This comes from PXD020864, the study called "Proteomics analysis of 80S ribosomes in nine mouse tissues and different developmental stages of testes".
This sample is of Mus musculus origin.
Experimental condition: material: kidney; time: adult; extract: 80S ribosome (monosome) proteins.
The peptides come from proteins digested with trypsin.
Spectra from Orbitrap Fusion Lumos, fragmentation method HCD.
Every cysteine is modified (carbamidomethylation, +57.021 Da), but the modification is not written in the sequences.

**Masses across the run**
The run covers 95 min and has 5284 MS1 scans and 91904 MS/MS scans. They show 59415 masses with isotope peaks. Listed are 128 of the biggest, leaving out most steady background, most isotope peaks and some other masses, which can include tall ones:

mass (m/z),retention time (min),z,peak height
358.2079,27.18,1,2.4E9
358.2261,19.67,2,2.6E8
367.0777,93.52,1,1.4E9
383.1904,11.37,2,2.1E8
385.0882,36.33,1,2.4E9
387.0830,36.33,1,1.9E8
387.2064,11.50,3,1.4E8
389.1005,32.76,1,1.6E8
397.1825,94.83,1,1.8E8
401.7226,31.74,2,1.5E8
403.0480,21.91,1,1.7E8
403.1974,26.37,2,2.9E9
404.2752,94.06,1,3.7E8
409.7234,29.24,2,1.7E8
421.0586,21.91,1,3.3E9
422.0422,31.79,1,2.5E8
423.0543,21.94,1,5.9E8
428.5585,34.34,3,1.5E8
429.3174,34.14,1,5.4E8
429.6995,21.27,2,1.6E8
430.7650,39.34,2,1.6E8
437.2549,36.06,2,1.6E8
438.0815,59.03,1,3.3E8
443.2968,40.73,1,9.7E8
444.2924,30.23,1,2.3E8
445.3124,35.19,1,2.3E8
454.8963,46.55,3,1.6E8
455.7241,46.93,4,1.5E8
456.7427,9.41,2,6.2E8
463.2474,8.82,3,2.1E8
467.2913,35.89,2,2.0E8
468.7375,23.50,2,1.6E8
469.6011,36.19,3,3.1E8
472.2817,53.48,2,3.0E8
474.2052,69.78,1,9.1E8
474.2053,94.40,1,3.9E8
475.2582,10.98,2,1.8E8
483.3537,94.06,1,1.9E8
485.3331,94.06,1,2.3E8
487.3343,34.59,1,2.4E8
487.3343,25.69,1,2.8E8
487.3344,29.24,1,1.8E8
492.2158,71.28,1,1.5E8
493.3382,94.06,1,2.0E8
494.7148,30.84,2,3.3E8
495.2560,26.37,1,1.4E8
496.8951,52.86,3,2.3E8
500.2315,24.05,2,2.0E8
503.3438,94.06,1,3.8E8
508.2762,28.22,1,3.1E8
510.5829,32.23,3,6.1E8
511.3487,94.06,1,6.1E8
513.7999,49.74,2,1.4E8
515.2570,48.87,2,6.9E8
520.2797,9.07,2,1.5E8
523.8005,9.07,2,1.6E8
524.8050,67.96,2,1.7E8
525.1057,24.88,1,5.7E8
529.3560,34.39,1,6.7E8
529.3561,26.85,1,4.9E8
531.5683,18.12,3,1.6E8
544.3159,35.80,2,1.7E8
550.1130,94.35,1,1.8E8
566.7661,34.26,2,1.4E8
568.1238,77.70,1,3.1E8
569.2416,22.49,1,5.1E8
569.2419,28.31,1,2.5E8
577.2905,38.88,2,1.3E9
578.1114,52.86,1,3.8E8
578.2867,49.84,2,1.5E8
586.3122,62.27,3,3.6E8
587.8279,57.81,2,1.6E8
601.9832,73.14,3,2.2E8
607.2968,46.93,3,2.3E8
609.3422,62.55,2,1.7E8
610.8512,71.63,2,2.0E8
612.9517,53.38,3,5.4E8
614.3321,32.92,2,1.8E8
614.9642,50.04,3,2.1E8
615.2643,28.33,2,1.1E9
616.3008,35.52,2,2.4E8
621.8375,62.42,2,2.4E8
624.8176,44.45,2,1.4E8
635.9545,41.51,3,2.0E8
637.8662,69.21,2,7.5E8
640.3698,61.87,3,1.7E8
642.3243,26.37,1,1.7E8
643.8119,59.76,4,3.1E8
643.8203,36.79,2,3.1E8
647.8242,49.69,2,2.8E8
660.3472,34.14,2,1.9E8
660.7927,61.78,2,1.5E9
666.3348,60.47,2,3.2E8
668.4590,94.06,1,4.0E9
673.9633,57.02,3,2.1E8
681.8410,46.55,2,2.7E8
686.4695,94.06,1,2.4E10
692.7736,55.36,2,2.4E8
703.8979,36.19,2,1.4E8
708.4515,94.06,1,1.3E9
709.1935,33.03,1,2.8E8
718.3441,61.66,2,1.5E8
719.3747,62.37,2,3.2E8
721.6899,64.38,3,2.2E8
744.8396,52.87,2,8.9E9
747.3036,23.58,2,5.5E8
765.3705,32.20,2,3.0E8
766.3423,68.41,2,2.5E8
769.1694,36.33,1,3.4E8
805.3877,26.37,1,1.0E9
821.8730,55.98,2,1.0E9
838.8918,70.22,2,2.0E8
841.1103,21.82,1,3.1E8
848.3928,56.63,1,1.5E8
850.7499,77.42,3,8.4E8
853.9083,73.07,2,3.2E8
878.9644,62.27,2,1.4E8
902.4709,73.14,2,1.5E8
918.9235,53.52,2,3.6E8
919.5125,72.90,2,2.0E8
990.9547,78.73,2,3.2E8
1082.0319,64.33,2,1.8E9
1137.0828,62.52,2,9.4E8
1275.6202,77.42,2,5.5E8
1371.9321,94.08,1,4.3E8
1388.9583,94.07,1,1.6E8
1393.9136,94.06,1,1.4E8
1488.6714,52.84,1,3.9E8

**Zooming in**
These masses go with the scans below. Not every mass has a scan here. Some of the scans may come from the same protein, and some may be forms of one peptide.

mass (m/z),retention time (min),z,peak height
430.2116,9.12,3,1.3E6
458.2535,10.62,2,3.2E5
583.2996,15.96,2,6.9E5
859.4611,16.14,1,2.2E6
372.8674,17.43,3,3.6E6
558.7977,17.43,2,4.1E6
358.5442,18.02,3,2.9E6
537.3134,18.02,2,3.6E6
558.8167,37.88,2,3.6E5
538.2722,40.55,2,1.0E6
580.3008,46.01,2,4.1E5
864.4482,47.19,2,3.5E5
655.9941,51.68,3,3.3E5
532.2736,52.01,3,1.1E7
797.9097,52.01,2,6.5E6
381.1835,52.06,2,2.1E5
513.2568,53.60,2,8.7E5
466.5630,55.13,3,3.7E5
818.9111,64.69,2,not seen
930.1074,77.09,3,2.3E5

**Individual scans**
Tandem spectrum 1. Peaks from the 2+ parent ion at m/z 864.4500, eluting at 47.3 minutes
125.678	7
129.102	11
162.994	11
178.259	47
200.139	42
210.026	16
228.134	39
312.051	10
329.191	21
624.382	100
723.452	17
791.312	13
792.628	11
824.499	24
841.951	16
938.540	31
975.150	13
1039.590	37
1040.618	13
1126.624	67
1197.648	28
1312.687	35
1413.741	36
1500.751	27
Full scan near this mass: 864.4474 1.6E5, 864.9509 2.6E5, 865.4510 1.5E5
Possible peptides:
#1 NLSTDASTNTVPVVGPR [near certain]
From: La-related protein 4B (Larp4b, Q6A0A2)
Peak assignments: 329.191 [y3]; 624.382 [y6]; 723.452 [y7]; 824.499 [y8]; 938.540 [y9]; 1039.590 [y10]; 1126.624 [y11]; 1197.648 [y12]; 1312.687 [y13]; 1413.741 [y14]; 1500.751 [y15]; 228.134 [b2]; 200.139 [a2]

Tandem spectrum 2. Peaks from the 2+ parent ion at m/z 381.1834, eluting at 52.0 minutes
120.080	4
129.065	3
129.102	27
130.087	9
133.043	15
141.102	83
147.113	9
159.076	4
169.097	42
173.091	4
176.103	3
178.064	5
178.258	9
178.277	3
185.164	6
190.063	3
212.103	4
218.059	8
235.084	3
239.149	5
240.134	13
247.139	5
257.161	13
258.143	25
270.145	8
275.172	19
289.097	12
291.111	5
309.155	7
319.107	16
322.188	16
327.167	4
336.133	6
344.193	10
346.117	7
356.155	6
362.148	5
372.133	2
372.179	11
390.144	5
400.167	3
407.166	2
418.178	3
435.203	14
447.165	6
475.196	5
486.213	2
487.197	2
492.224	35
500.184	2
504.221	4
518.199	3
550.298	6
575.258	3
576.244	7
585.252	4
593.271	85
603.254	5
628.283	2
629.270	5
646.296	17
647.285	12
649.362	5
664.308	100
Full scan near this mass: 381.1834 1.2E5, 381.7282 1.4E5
Possible peptides:
#1 PATGCQK [near certain]
From: Small ribosomal subunit protein eS6 (Rps6, P62754)
Peak assignments: 147.113 [y1]; 275.172 [y2]; 435.203 [y3]; 492.224 [y4]; 593.271 [y5]; 664.308 [y6]; 169.097 [b2]; 270.145 [b3]; 327.167 [b4]; 487.197 [b5]; 129.102 [y1-H2O]; 130.087 [y1-NH3]; 257.161 [y2-H2O]; 258.143 [y2-NH3]; 418.178 [y3-NH3]; 475.196 [y4-NH3]; 575.258 [y5-H2O]; 576.244 [y5-NH3]; 646.296 [y6-H2O]; 647.285 [y6-NH3]; 309.155 [b4-H2O]; 141.102 [a2]; 372.179 [p-H2O++]; 159.076 [int. TG]; 173.091 [int. AT]; 190.063 [int. GC-CO]; 218.059 [int. GC]; 289.097 [int. CQ]; 319.107 [int. TGC]; 346.117 [int. GCQ]; 390.144 [int. ATGC]; 447.165 [int. TGCQ]; 133.043 [immonium C(cam)]

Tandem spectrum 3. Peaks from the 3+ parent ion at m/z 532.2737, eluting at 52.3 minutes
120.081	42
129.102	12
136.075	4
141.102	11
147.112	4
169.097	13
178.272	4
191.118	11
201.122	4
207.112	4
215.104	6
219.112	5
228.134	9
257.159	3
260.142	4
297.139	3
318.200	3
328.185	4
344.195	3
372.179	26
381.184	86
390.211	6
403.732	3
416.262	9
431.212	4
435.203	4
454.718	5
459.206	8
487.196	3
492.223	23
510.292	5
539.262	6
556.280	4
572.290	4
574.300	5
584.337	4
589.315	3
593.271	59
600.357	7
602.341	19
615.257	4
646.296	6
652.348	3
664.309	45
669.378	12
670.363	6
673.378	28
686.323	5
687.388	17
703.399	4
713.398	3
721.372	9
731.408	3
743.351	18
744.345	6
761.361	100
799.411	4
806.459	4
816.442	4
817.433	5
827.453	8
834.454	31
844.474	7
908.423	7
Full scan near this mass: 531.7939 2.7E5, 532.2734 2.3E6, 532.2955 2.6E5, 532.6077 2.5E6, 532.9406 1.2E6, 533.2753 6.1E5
Against scan 2, this peptide measures about 833.45 Da heavier. Recurring here: scan 2's y1, y3, y4, y5 and y6.
Possible peptides:
#1 MKLNISFPATGCQK [near certain]
From: Small ribosomal subunit protein eS6 (Rps6, P62754)
Peak assignments: 147.112 [y1]; 435.203 [y3]; 492.223 [y4]; 593.271 [y5]; 297.139 [y5++]; 664.309 [y6]; 761.361 [y7]; 381.184 [y7++]; 908.423 [y8]; 454.718 [y8++]; 260.142 [b2]; 600.357 [b5]; 687.388 [b6]; 344.195 [b6++]; 834.454 [b7]; 129.102 [y1-H2O]; 257.159 [y2-H2O]; 646.296 [y6-H2O]; 743.351 [y7-H2O]; 372.179 [y7-H2O++]; 669.378 [b6-H2O]; 670.363 [b6-NH3]; 816.442 [b7-H2O]; 817.433 [b7-NH3]; 806.459 [a7]; 141.102 [int. PA-CO]; 169.097 [int. PA]; 201.122 [int. IS]; 228.134 [int. LN]; 487.196 [int. PATGC]; 615.257 [int. PATGCQ]; 120.081 [immonium F]

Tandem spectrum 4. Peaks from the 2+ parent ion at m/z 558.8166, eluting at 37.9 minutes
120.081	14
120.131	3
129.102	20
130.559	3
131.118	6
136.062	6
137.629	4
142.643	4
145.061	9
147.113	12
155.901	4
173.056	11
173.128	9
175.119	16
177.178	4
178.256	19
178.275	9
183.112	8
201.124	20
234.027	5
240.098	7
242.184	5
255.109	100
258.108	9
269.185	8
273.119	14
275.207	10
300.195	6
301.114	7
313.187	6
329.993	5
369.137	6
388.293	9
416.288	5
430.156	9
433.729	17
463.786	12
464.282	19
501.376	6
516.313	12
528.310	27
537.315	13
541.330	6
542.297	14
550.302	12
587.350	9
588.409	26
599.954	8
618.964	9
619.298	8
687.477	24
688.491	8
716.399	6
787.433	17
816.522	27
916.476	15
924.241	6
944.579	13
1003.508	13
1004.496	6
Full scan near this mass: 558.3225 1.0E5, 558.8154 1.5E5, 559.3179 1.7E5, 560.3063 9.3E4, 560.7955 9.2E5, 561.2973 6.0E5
Possible peptides:
#1 [Carbamyl]-EQEVSILKK [very likely]
From: Myosin-9 (Myh9, Q8VDD5)
Peak assignments: 147.113 [y1]; 275.207 [y2]; 388.293 [y3]; 501.376 [y4]; 588.409 [y5]; 687.477 [y6]; 816.522 [y7]; 944.579 [y8]; 173.056 [b1]; 301.114 [b2]; 430.156 [b3]; 129.102 [y1-H2O]; 463.786 [y8-H2O++]; 464.282 [y8-NH3++]; 145.061 [a1]; 273.119 [a2]; 550.302 [p-NH3++]; 300.195 [int. VSI]

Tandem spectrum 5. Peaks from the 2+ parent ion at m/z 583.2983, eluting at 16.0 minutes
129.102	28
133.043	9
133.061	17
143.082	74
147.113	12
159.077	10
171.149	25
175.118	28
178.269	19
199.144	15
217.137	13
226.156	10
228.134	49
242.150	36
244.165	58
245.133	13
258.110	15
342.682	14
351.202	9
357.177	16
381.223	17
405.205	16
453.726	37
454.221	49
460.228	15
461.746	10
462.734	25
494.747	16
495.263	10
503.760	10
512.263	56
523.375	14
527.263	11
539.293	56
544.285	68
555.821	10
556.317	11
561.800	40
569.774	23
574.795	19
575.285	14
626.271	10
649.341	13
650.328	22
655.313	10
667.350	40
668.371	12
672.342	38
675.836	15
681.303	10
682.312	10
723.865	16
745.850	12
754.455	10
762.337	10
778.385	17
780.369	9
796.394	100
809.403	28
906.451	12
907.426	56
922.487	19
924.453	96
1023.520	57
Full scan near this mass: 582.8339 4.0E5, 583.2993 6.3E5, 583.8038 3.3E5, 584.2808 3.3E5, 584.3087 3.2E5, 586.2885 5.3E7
Possible peptides:
#1 [Carbamyl]-VVQEQGTHPK [very likely]
From: Myosin-9 (Myh9, Q8VDD5)
Peak assignments: 147.113 [y1]; 244.165 [y2]; 381.223 [y3]; 539.293 [y5]; 667.350 [y6]; 796.394 [y7]; 924.453 [y8]; 462.734 [y8++]; 1023.520 [y9]; 512.263 [y9++]; 143.082 [b1]; 242.150 [b2]; 129.102 [y1-H2O]; 226.156 [y2-H2O]; 649.341 [y6-H2O]; 650.328 [y6-NH3]; 778.385 [y7-H2O]; 907.426 [y8-NH3]; 453.726 [y8-H2O++]; 454.221 [y8-NH3++]; 159.077 [int. GT]; 228.134 [int. VQ]; 258.110 [int. QE]; 357.177 [int. VQE]

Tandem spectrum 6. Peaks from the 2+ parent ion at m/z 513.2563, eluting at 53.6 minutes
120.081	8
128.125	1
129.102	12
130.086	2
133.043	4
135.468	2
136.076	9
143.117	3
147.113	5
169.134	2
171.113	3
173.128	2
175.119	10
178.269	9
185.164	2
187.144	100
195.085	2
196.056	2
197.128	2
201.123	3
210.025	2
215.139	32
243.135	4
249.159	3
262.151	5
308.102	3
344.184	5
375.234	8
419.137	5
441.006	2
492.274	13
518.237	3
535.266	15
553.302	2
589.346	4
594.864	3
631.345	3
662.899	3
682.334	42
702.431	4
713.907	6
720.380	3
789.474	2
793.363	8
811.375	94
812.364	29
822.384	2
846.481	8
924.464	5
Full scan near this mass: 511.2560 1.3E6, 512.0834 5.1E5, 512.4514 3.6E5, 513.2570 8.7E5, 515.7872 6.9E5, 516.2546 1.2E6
Possible peptides:
#1 TLEFCLSR [near certain]
From: La-related protein 4B (Larp4b, Q6A0A2)
Peak assignments: 175.119 [y1]; 262.151 [y2]; 375.234 [y3]; 535.266 [y4]; 682.334 [y5]; 811.375 [y6]; 924.464 [y7]; 215.139 [b2]; 344.184 [b3]; 518.237 [y4-NH3]; 793.363 [y6-H2O]; 197.128 [b2-H2O]; 187.144 [a2]; 173.128 [int. LS-CO]; 201.123 [int. LS]; 243.135 [int. LE]; 120.081 [immonium F]; 133.043 [immonium C(cam)]

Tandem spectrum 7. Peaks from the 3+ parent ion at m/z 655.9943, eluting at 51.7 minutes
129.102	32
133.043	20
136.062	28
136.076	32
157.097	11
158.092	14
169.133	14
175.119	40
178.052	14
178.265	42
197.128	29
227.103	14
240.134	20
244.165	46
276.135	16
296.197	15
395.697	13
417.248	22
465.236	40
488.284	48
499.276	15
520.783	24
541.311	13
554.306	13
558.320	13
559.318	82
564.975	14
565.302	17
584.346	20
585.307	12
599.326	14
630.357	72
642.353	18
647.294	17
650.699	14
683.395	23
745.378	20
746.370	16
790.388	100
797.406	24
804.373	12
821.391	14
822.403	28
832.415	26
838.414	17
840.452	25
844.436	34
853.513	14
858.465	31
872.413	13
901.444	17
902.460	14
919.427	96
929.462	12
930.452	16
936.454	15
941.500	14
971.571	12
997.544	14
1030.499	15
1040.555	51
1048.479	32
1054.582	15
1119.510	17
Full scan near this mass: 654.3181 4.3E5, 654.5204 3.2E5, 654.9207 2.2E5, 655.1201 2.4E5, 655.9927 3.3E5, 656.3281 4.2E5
Possible peptides:
#1 QKLYTVNAEECAAALER [near certain]
From: Enoyl-CoA delta isomerase 3, peroxisomal (Eci3, Q78JN3)
Peak assignments: 175.119 [y1]; 417.248 [y3]; 488.284 [y4]; 559.318 [y5]; 630.357 [y6]; 790.388 [y7]; 395.697 [y7++]; 919.427 [y8]; 1048.479 [y9]; 1119.510 [y10]; 158.092 [y1-NH3]; 541.311 [y5-H2O]; 240.134 [b2-NH3]; 133.043 [immonium C(cam)]; 136.076 [immonium Y]

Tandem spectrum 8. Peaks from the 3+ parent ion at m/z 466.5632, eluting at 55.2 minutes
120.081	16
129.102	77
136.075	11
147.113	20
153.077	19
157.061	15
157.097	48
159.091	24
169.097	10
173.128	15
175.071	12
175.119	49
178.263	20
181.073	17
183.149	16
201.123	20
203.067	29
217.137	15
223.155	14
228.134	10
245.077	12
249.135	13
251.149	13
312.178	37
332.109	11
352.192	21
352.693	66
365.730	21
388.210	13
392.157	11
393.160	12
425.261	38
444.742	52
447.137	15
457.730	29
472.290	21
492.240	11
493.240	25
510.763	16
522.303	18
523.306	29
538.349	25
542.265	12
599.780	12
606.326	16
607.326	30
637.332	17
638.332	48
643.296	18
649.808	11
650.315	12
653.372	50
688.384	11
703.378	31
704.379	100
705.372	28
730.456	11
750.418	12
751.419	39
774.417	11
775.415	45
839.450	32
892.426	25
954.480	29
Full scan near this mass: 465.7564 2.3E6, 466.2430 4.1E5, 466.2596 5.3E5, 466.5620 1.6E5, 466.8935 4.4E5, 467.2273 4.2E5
Possible peptides:
#1 VDYKADEWLMK [very likely]
From: Myosin-9 (Myh9, Q8VDD5) (or a close relative)
Peak assignments: 147.113 [y1]; 892.426 [y7]; 510.763 [y8++]; 649.808 [y10++]; 129.102 [y1-H2O]; 136.075 [immonium Y]; 159.091 [immonium W]; 650.315 [y10++ iso1]
Likely interfering peptide: ISDEDWDIIHR, 3+, precursor 466.89. Ions: 175.119 [y1]; 201.123 [b2]; 312.178 [y2]; 425.261 [y3]; 538.349 [y4]; 653.372 [y5]; 839.450 [y6]; 954.480 [y7]

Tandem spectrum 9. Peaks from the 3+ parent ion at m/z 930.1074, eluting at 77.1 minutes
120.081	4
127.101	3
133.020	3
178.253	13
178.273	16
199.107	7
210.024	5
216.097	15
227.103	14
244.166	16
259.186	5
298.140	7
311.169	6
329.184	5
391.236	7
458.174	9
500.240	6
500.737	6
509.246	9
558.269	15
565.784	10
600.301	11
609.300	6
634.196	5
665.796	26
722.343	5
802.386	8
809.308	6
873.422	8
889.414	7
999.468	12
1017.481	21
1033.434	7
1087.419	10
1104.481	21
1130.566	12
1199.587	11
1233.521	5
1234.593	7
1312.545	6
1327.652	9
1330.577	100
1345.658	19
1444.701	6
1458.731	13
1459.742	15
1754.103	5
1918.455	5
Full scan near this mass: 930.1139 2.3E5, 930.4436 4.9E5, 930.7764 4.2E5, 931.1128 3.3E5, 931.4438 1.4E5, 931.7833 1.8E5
Possible peptides:
#1 ATFHTPFSQLSQIPEACSTYMFPK [near certain]
From: Enoyl-CoA delta isomerase 3, peroxisomal (Eci3, Q78JN3)
Peak assignments: 244.166 [y2]; 391.236 [y3]; 873.422 [y7]; 1033.434 [y8]; 1104.481 [y9]; 1233.521 [y10]; 1330.577 [y11]; 665.796 [y11++]; 722.343 [y12++]; 558.269 [b5]; 802.386 [b7]; 889.414 [b8]; 1017.481 [b9]; 509.246 [b9++]; 1130.566 [b10]; 565.784 [b10++]; 609.300 [b11++]; 1345.658 [b12]; 1458.731 [b13]; 1312.545 [y11-H2O]; 999.468 [b9-H2O]; 500.240 [b9-H2O++]; 500.737 [b9-NH3++]; 1199.587 [b11-H2O]; 600.301 [b11-H2O++]; 1327.652 [b12-H2O]; 199.107 [int. TP]; 216.097 [int. SQ]; 227.103 [int. PE]; 298.140 [int. PEA]; 329.184 [int. SQL]; 458.174 [int. PEAC]; 120.081 [immonium F]; 1459.742 [b13 iso1]

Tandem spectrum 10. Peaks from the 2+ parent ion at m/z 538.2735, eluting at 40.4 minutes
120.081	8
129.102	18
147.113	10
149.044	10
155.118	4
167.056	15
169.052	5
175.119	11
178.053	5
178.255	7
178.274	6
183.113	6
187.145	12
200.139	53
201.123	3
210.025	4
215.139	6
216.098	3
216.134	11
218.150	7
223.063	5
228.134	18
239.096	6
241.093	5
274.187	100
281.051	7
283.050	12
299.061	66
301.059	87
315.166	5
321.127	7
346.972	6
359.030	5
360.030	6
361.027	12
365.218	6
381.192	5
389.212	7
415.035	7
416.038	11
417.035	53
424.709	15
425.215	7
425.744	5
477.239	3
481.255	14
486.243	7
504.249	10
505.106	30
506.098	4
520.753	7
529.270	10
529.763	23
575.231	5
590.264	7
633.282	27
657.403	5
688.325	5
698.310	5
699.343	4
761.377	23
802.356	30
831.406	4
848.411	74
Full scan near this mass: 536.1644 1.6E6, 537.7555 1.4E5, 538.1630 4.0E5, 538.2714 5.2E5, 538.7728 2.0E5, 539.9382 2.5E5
Possible peptides:
#1 NLSKEDDVR [near certain]
From: Small ribosomal subunit protein eS6 (Rps6, P62754)
Peak assignments: 175.119 [y1]; 274.187 [y2]; 389.212 [y3]; 633.282 [y5]; 761.377 [y6]; 381.192 [y6++]; 848.411 [y7]; 424.709 [y7++]; 481.255 [y8++]; 228.134 [b2]; 315.166 [b3]; 802.356 [b7]; 200.139 [a2]; 529.270 [p-H2O++]; 529.763 [p-NH3++]; 183.113 [int. LS-H2O]; 201.123 [int. LS]; 216.134 [int. SK]

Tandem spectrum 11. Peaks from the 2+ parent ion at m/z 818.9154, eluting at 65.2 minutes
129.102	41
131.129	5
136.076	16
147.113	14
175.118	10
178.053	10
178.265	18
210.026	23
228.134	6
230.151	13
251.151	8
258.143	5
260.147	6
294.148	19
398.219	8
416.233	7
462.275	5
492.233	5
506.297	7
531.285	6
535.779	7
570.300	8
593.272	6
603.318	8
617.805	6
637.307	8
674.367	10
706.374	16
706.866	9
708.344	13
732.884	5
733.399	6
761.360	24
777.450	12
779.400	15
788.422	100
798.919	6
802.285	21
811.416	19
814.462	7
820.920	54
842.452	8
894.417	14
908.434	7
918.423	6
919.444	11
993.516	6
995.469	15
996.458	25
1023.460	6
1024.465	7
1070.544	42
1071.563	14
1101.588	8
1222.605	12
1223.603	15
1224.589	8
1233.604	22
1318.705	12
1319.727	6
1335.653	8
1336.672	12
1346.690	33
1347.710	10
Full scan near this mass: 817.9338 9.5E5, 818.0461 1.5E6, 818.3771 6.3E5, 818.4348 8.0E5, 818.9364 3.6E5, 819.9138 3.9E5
Relative to scan 3, this peptide measures about 42.02 Da heavier. The peaks in common include that scan's y1, y4, y5, y7 and y8.
Possible peptides:
#1 [Acetyl]-MKLNISFPATGCQK [very likely]
From: Small ribosomal subunit protein eS6 (Rps6, P62754)
Peak assignments: 147.113 [y1]; 492.233 [y4]; 593.272 [y5]; 761.360 [y7]; 908.434 [y8]; 995.469 [y9]; 1222.605 [y11]; 1335.653 [y12]; 129.102 [y1-H2O]; 258.143 [y2-NH3]; 1223.603 [y11 iso1]

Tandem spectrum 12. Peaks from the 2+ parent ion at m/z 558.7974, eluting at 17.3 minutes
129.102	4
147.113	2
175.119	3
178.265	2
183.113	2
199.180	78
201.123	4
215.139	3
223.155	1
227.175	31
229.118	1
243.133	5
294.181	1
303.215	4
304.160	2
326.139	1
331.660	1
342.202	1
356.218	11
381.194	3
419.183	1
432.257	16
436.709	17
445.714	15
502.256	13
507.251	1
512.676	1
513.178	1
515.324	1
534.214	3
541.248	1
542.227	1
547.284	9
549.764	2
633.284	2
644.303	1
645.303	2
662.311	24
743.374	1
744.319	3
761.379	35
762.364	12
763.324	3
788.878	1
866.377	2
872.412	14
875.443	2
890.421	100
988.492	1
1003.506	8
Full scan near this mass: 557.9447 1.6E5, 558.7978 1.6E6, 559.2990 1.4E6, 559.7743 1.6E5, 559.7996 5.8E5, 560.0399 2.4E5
Possible peptides:
#1 LIEVDDERK [near certain]
From: Small ribosomal subunit protein eS6 (Rps6, P62754)
Peak assignments: 147.113 [y1]; 303.215 [y2]; 432.257 [y3]; 547.284 [y4]; 662.311 [y5]; 331.660 [y5++]; 761.379 [y6]; 381.194 [y6++]; 890.421 [y7]; 445.714 [y7++]; 1003.506 [y8]; 502.256 [y8++]; 227.175 [b2]; 356.218 [b3]; 129.102 [y1-H2O]; 644.303 [y5-H2O]; 743.374 [y6-H2O]; 872.412 [y7-H2O]; 436.709 [y7-H2O++]; 199.180 [a2]; 201.123 [int. EV-CO]; 215.139 [int. IE-CO]; 229.118 [int. EV]; 243.133 [int. IE]; 342.202 [int. IEV]

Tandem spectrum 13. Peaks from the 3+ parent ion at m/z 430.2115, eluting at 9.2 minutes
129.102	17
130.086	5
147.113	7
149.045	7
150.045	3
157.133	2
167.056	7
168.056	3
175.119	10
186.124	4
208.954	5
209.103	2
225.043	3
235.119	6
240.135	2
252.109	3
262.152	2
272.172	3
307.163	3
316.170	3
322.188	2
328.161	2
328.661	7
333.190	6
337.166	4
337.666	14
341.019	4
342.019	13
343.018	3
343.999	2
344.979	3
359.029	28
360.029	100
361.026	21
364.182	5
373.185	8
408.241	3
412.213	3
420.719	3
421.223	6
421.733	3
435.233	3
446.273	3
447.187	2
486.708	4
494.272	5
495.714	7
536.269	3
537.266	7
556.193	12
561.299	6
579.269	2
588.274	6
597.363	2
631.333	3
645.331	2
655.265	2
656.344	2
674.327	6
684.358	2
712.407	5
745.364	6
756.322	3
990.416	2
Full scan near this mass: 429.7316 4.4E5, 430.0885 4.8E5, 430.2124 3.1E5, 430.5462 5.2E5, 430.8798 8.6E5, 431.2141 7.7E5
Possible peptides:
#1 LGKCSATEFYL [likely]
From: Uncharacterized protein (Mir223hg, Q3TDG6), if the peptide is right
Peak assignments: 990.416 [y8]; 588.274 [y10++]; 579.269 [b10++]

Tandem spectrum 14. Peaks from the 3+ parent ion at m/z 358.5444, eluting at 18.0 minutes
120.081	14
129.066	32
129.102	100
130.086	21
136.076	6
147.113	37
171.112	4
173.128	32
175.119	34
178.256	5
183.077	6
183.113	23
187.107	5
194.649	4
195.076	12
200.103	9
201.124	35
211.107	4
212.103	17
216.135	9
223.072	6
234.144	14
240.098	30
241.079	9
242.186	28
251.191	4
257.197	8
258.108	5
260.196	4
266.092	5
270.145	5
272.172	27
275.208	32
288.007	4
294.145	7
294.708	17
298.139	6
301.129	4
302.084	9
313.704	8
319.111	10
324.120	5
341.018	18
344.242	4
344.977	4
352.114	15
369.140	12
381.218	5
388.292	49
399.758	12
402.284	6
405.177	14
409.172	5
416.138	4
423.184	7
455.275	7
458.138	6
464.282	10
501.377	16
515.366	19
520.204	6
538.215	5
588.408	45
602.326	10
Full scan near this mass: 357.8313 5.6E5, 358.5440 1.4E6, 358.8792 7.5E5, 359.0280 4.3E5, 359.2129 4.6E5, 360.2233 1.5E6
Relative to scan 4, this peptide measures about 43.01 Da lighter. The peaks in common include that scan's y1, y2, y3, y4 and y5. Shifted by that mass: that scan's b2 to 258.108.
Possible peptides:
#1 EQEVSILKK [near certain]
From: Myosin-9 (Myh9, Q8VDD5)
Peak assignments: 147.113 [y1]; 275.208 [y2]; 388.292 [y3]; 194.649 [y3++]; 501.377 [y4]; 251.191 [y4++]; 588.408 [y5]; 294.708 [y5++]; 344.242 [y6++]; 258.108 [b2]; 129.102 [y1-H2O]; 130.086 [y1-NH3]; 257.197 [y2-H2O]; 399.758 [y7-H2O++]; 464.282 [y8-NH3++]; 240.098 [b2-H2O]; 241.079 [b2-NH3]; 369.140 [b3-H2O]

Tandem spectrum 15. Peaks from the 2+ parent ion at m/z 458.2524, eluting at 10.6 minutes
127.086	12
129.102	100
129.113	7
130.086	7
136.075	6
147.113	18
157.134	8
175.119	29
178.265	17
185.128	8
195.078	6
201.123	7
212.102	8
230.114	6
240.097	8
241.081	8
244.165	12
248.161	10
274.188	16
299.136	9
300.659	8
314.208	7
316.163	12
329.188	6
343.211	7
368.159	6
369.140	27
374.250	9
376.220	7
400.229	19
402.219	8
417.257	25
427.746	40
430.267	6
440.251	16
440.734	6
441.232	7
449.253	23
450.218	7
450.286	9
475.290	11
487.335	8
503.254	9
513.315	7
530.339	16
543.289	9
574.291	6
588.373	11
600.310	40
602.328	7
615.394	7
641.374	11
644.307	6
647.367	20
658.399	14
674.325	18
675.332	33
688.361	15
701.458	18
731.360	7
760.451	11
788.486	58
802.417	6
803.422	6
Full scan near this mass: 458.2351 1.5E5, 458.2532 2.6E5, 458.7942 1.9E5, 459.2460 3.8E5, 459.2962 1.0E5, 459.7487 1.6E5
Possible peptides:
#1 QEQIAK[Carbamyl]R [very likely]
From: Small ribosomal subunit protein eS6 (Rps6, P62754)
Peak assignments: 175.119 [y1]; 417.257 [y3]; 530.339 [y4]; 658.399 [y5]; 329.188 [y2-NH3]; 400.229 [y3-NH3]; 513.315 [y4-NH3]; 641.374 [y5-NH3]; 240.097 [b2-H2O]; 241.081 [b2-NH3]; 368.159 [b3-H2O]; 369.140 [b3-NH3]; 230.114 [a2]; 449.253 [p-H2O++]; 129.113 [immonium R]

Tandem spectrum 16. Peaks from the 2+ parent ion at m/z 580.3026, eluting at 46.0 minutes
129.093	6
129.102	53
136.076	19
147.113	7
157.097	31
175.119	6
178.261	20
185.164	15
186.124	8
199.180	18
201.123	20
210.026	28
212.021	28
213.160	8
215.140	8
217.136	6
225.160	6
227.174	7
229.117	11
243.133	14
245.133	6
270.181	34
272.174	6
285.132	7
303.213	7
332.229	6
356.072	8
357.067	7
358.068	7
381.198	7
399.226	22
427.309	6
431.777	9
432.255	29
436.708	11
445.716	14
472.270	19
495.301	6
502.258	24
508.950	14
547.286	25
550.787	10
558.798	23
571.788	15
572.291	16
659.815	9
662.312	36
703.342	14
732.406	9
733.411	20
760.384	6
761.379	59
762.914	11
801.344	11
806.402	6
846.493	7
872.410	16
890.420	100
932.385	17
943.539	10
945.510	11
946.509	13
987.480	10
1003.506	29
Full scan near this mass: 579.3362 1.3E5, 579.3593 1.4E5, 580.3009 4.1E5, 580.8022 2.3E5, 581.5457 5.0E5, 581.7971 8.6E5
Compared with scan 12, this peptide measures about 43.01 Da heavier. The peaks in common include that scan's y4, y5, y6, y6++, y7, y7++, y8 and y8++. Moved by the same mass: that scan's b2 to 270.181, b3 to 399.226.
Possible peptides:
#1 [Carbamyl]-LIEVDDERK [very likely]
From: Small ribosomal subunit protein eS6 (Rps6, P62754)
Peak assignments: 147.113 [y1]; 303.213 [y2]; 432.255 [y3]; 547.286 [y4]; 662.312 [y5]; 761.379 [y6]; 381.198 [y6++]; 890.420 [y7]; 445.716 [y7++]; 1003.506 [y8]; 502.258 [y8++]; 157.097 [b1]; 270.181 [b2]; 399.226 [b3]; 872.410 [y7-H2O]; 436.708 [y7-H2O++]; 129.102 [a1]; 571.788 [p-NH3++]; 201.123 [int. EV-CO]; 215.140 [int. IE-CO]; 229.117 [int. EV]; 243.133 [int. IE]; 572.291 [p-NH3++ iso1]

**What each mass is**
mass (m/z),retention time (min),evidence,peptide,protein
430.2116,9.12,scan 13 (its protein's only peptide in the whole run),LGKCSATEFYL (uncertain),"Mir223hg, if the peptide is right (rests on one peptide)"
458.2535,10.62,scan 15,QEQIAK[Carbamyl]R,Rps6
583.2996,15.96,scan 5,[Carbamyl]-VVQEQGTHPK,Myh9
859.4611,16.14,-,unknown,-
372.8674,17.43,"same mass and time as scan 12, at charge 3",LIEVDDERK,Rps6
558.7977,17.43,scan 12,LIEVDDERK,Rps6
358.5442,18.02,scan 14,EQEVSILKK,Myh9
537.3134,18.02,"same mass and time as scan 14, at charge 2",EQEVSILKK,Myh9
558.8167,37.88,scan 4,[Carbamyl]-EQEVSILKK,Myh9
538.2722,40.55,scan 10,NLSKEDDVR,Rps6
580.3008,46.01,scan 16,[Carbamyl]-LIEVDDERK,Rps6
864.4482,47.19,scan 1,NLSTDASTNTVPVVGPR,Larp4b
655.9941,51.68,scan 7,QKLYTVNAEECAAALER,Eci3
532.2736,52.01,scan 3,MKLNISFPATGCQK,Rps6
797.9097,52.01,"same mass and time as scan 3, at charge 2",MKLNISFPATGCQK,Rps6
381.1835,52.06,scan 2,PATGCQK,Rps6
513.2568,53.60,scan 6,TLEFCLSR,Larp4b
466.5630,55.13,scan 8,VDYKADEWLMK,Myh9 (or a close relative)
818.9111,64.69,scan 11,[Acetyl]-MKLNISFPATGCQK,Rps6
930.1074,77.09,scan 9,ATFHTPFSQLSQIPEACSTYMFPK,Eci3

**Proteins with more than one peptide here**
- Scans 1 and 6: 2 peptides of La-related protein 4B (Larp4b, Q6A0A2). These scans cover residues 165-172 and 568-584 of its 741 residues.
- Scans 2, 3, 10, 11, 12, 15 and 16: 5 peptides of Small ribosomal subunit protein eS6 (Rps6, P62754). These scans cover residues 1-23, 146-154 and 225-231 of its 249 residues.
- Scans 4, 5, 8 and 14: 3 peptides of Myosin-9 (Myh9, Q8VDD5). These scans cover residues 546-555, 577-587 and 1166-1174 of its 1960 residues. 1 of the peptides could also come from a close relative.
- Scans 7 and 9: 2 peptides of Enoyl-CoA delta isomerase 3, peroxisomal (Eci3, Q78JN3). These scans cover residues 187-210 and 279-295 of its 317 residues.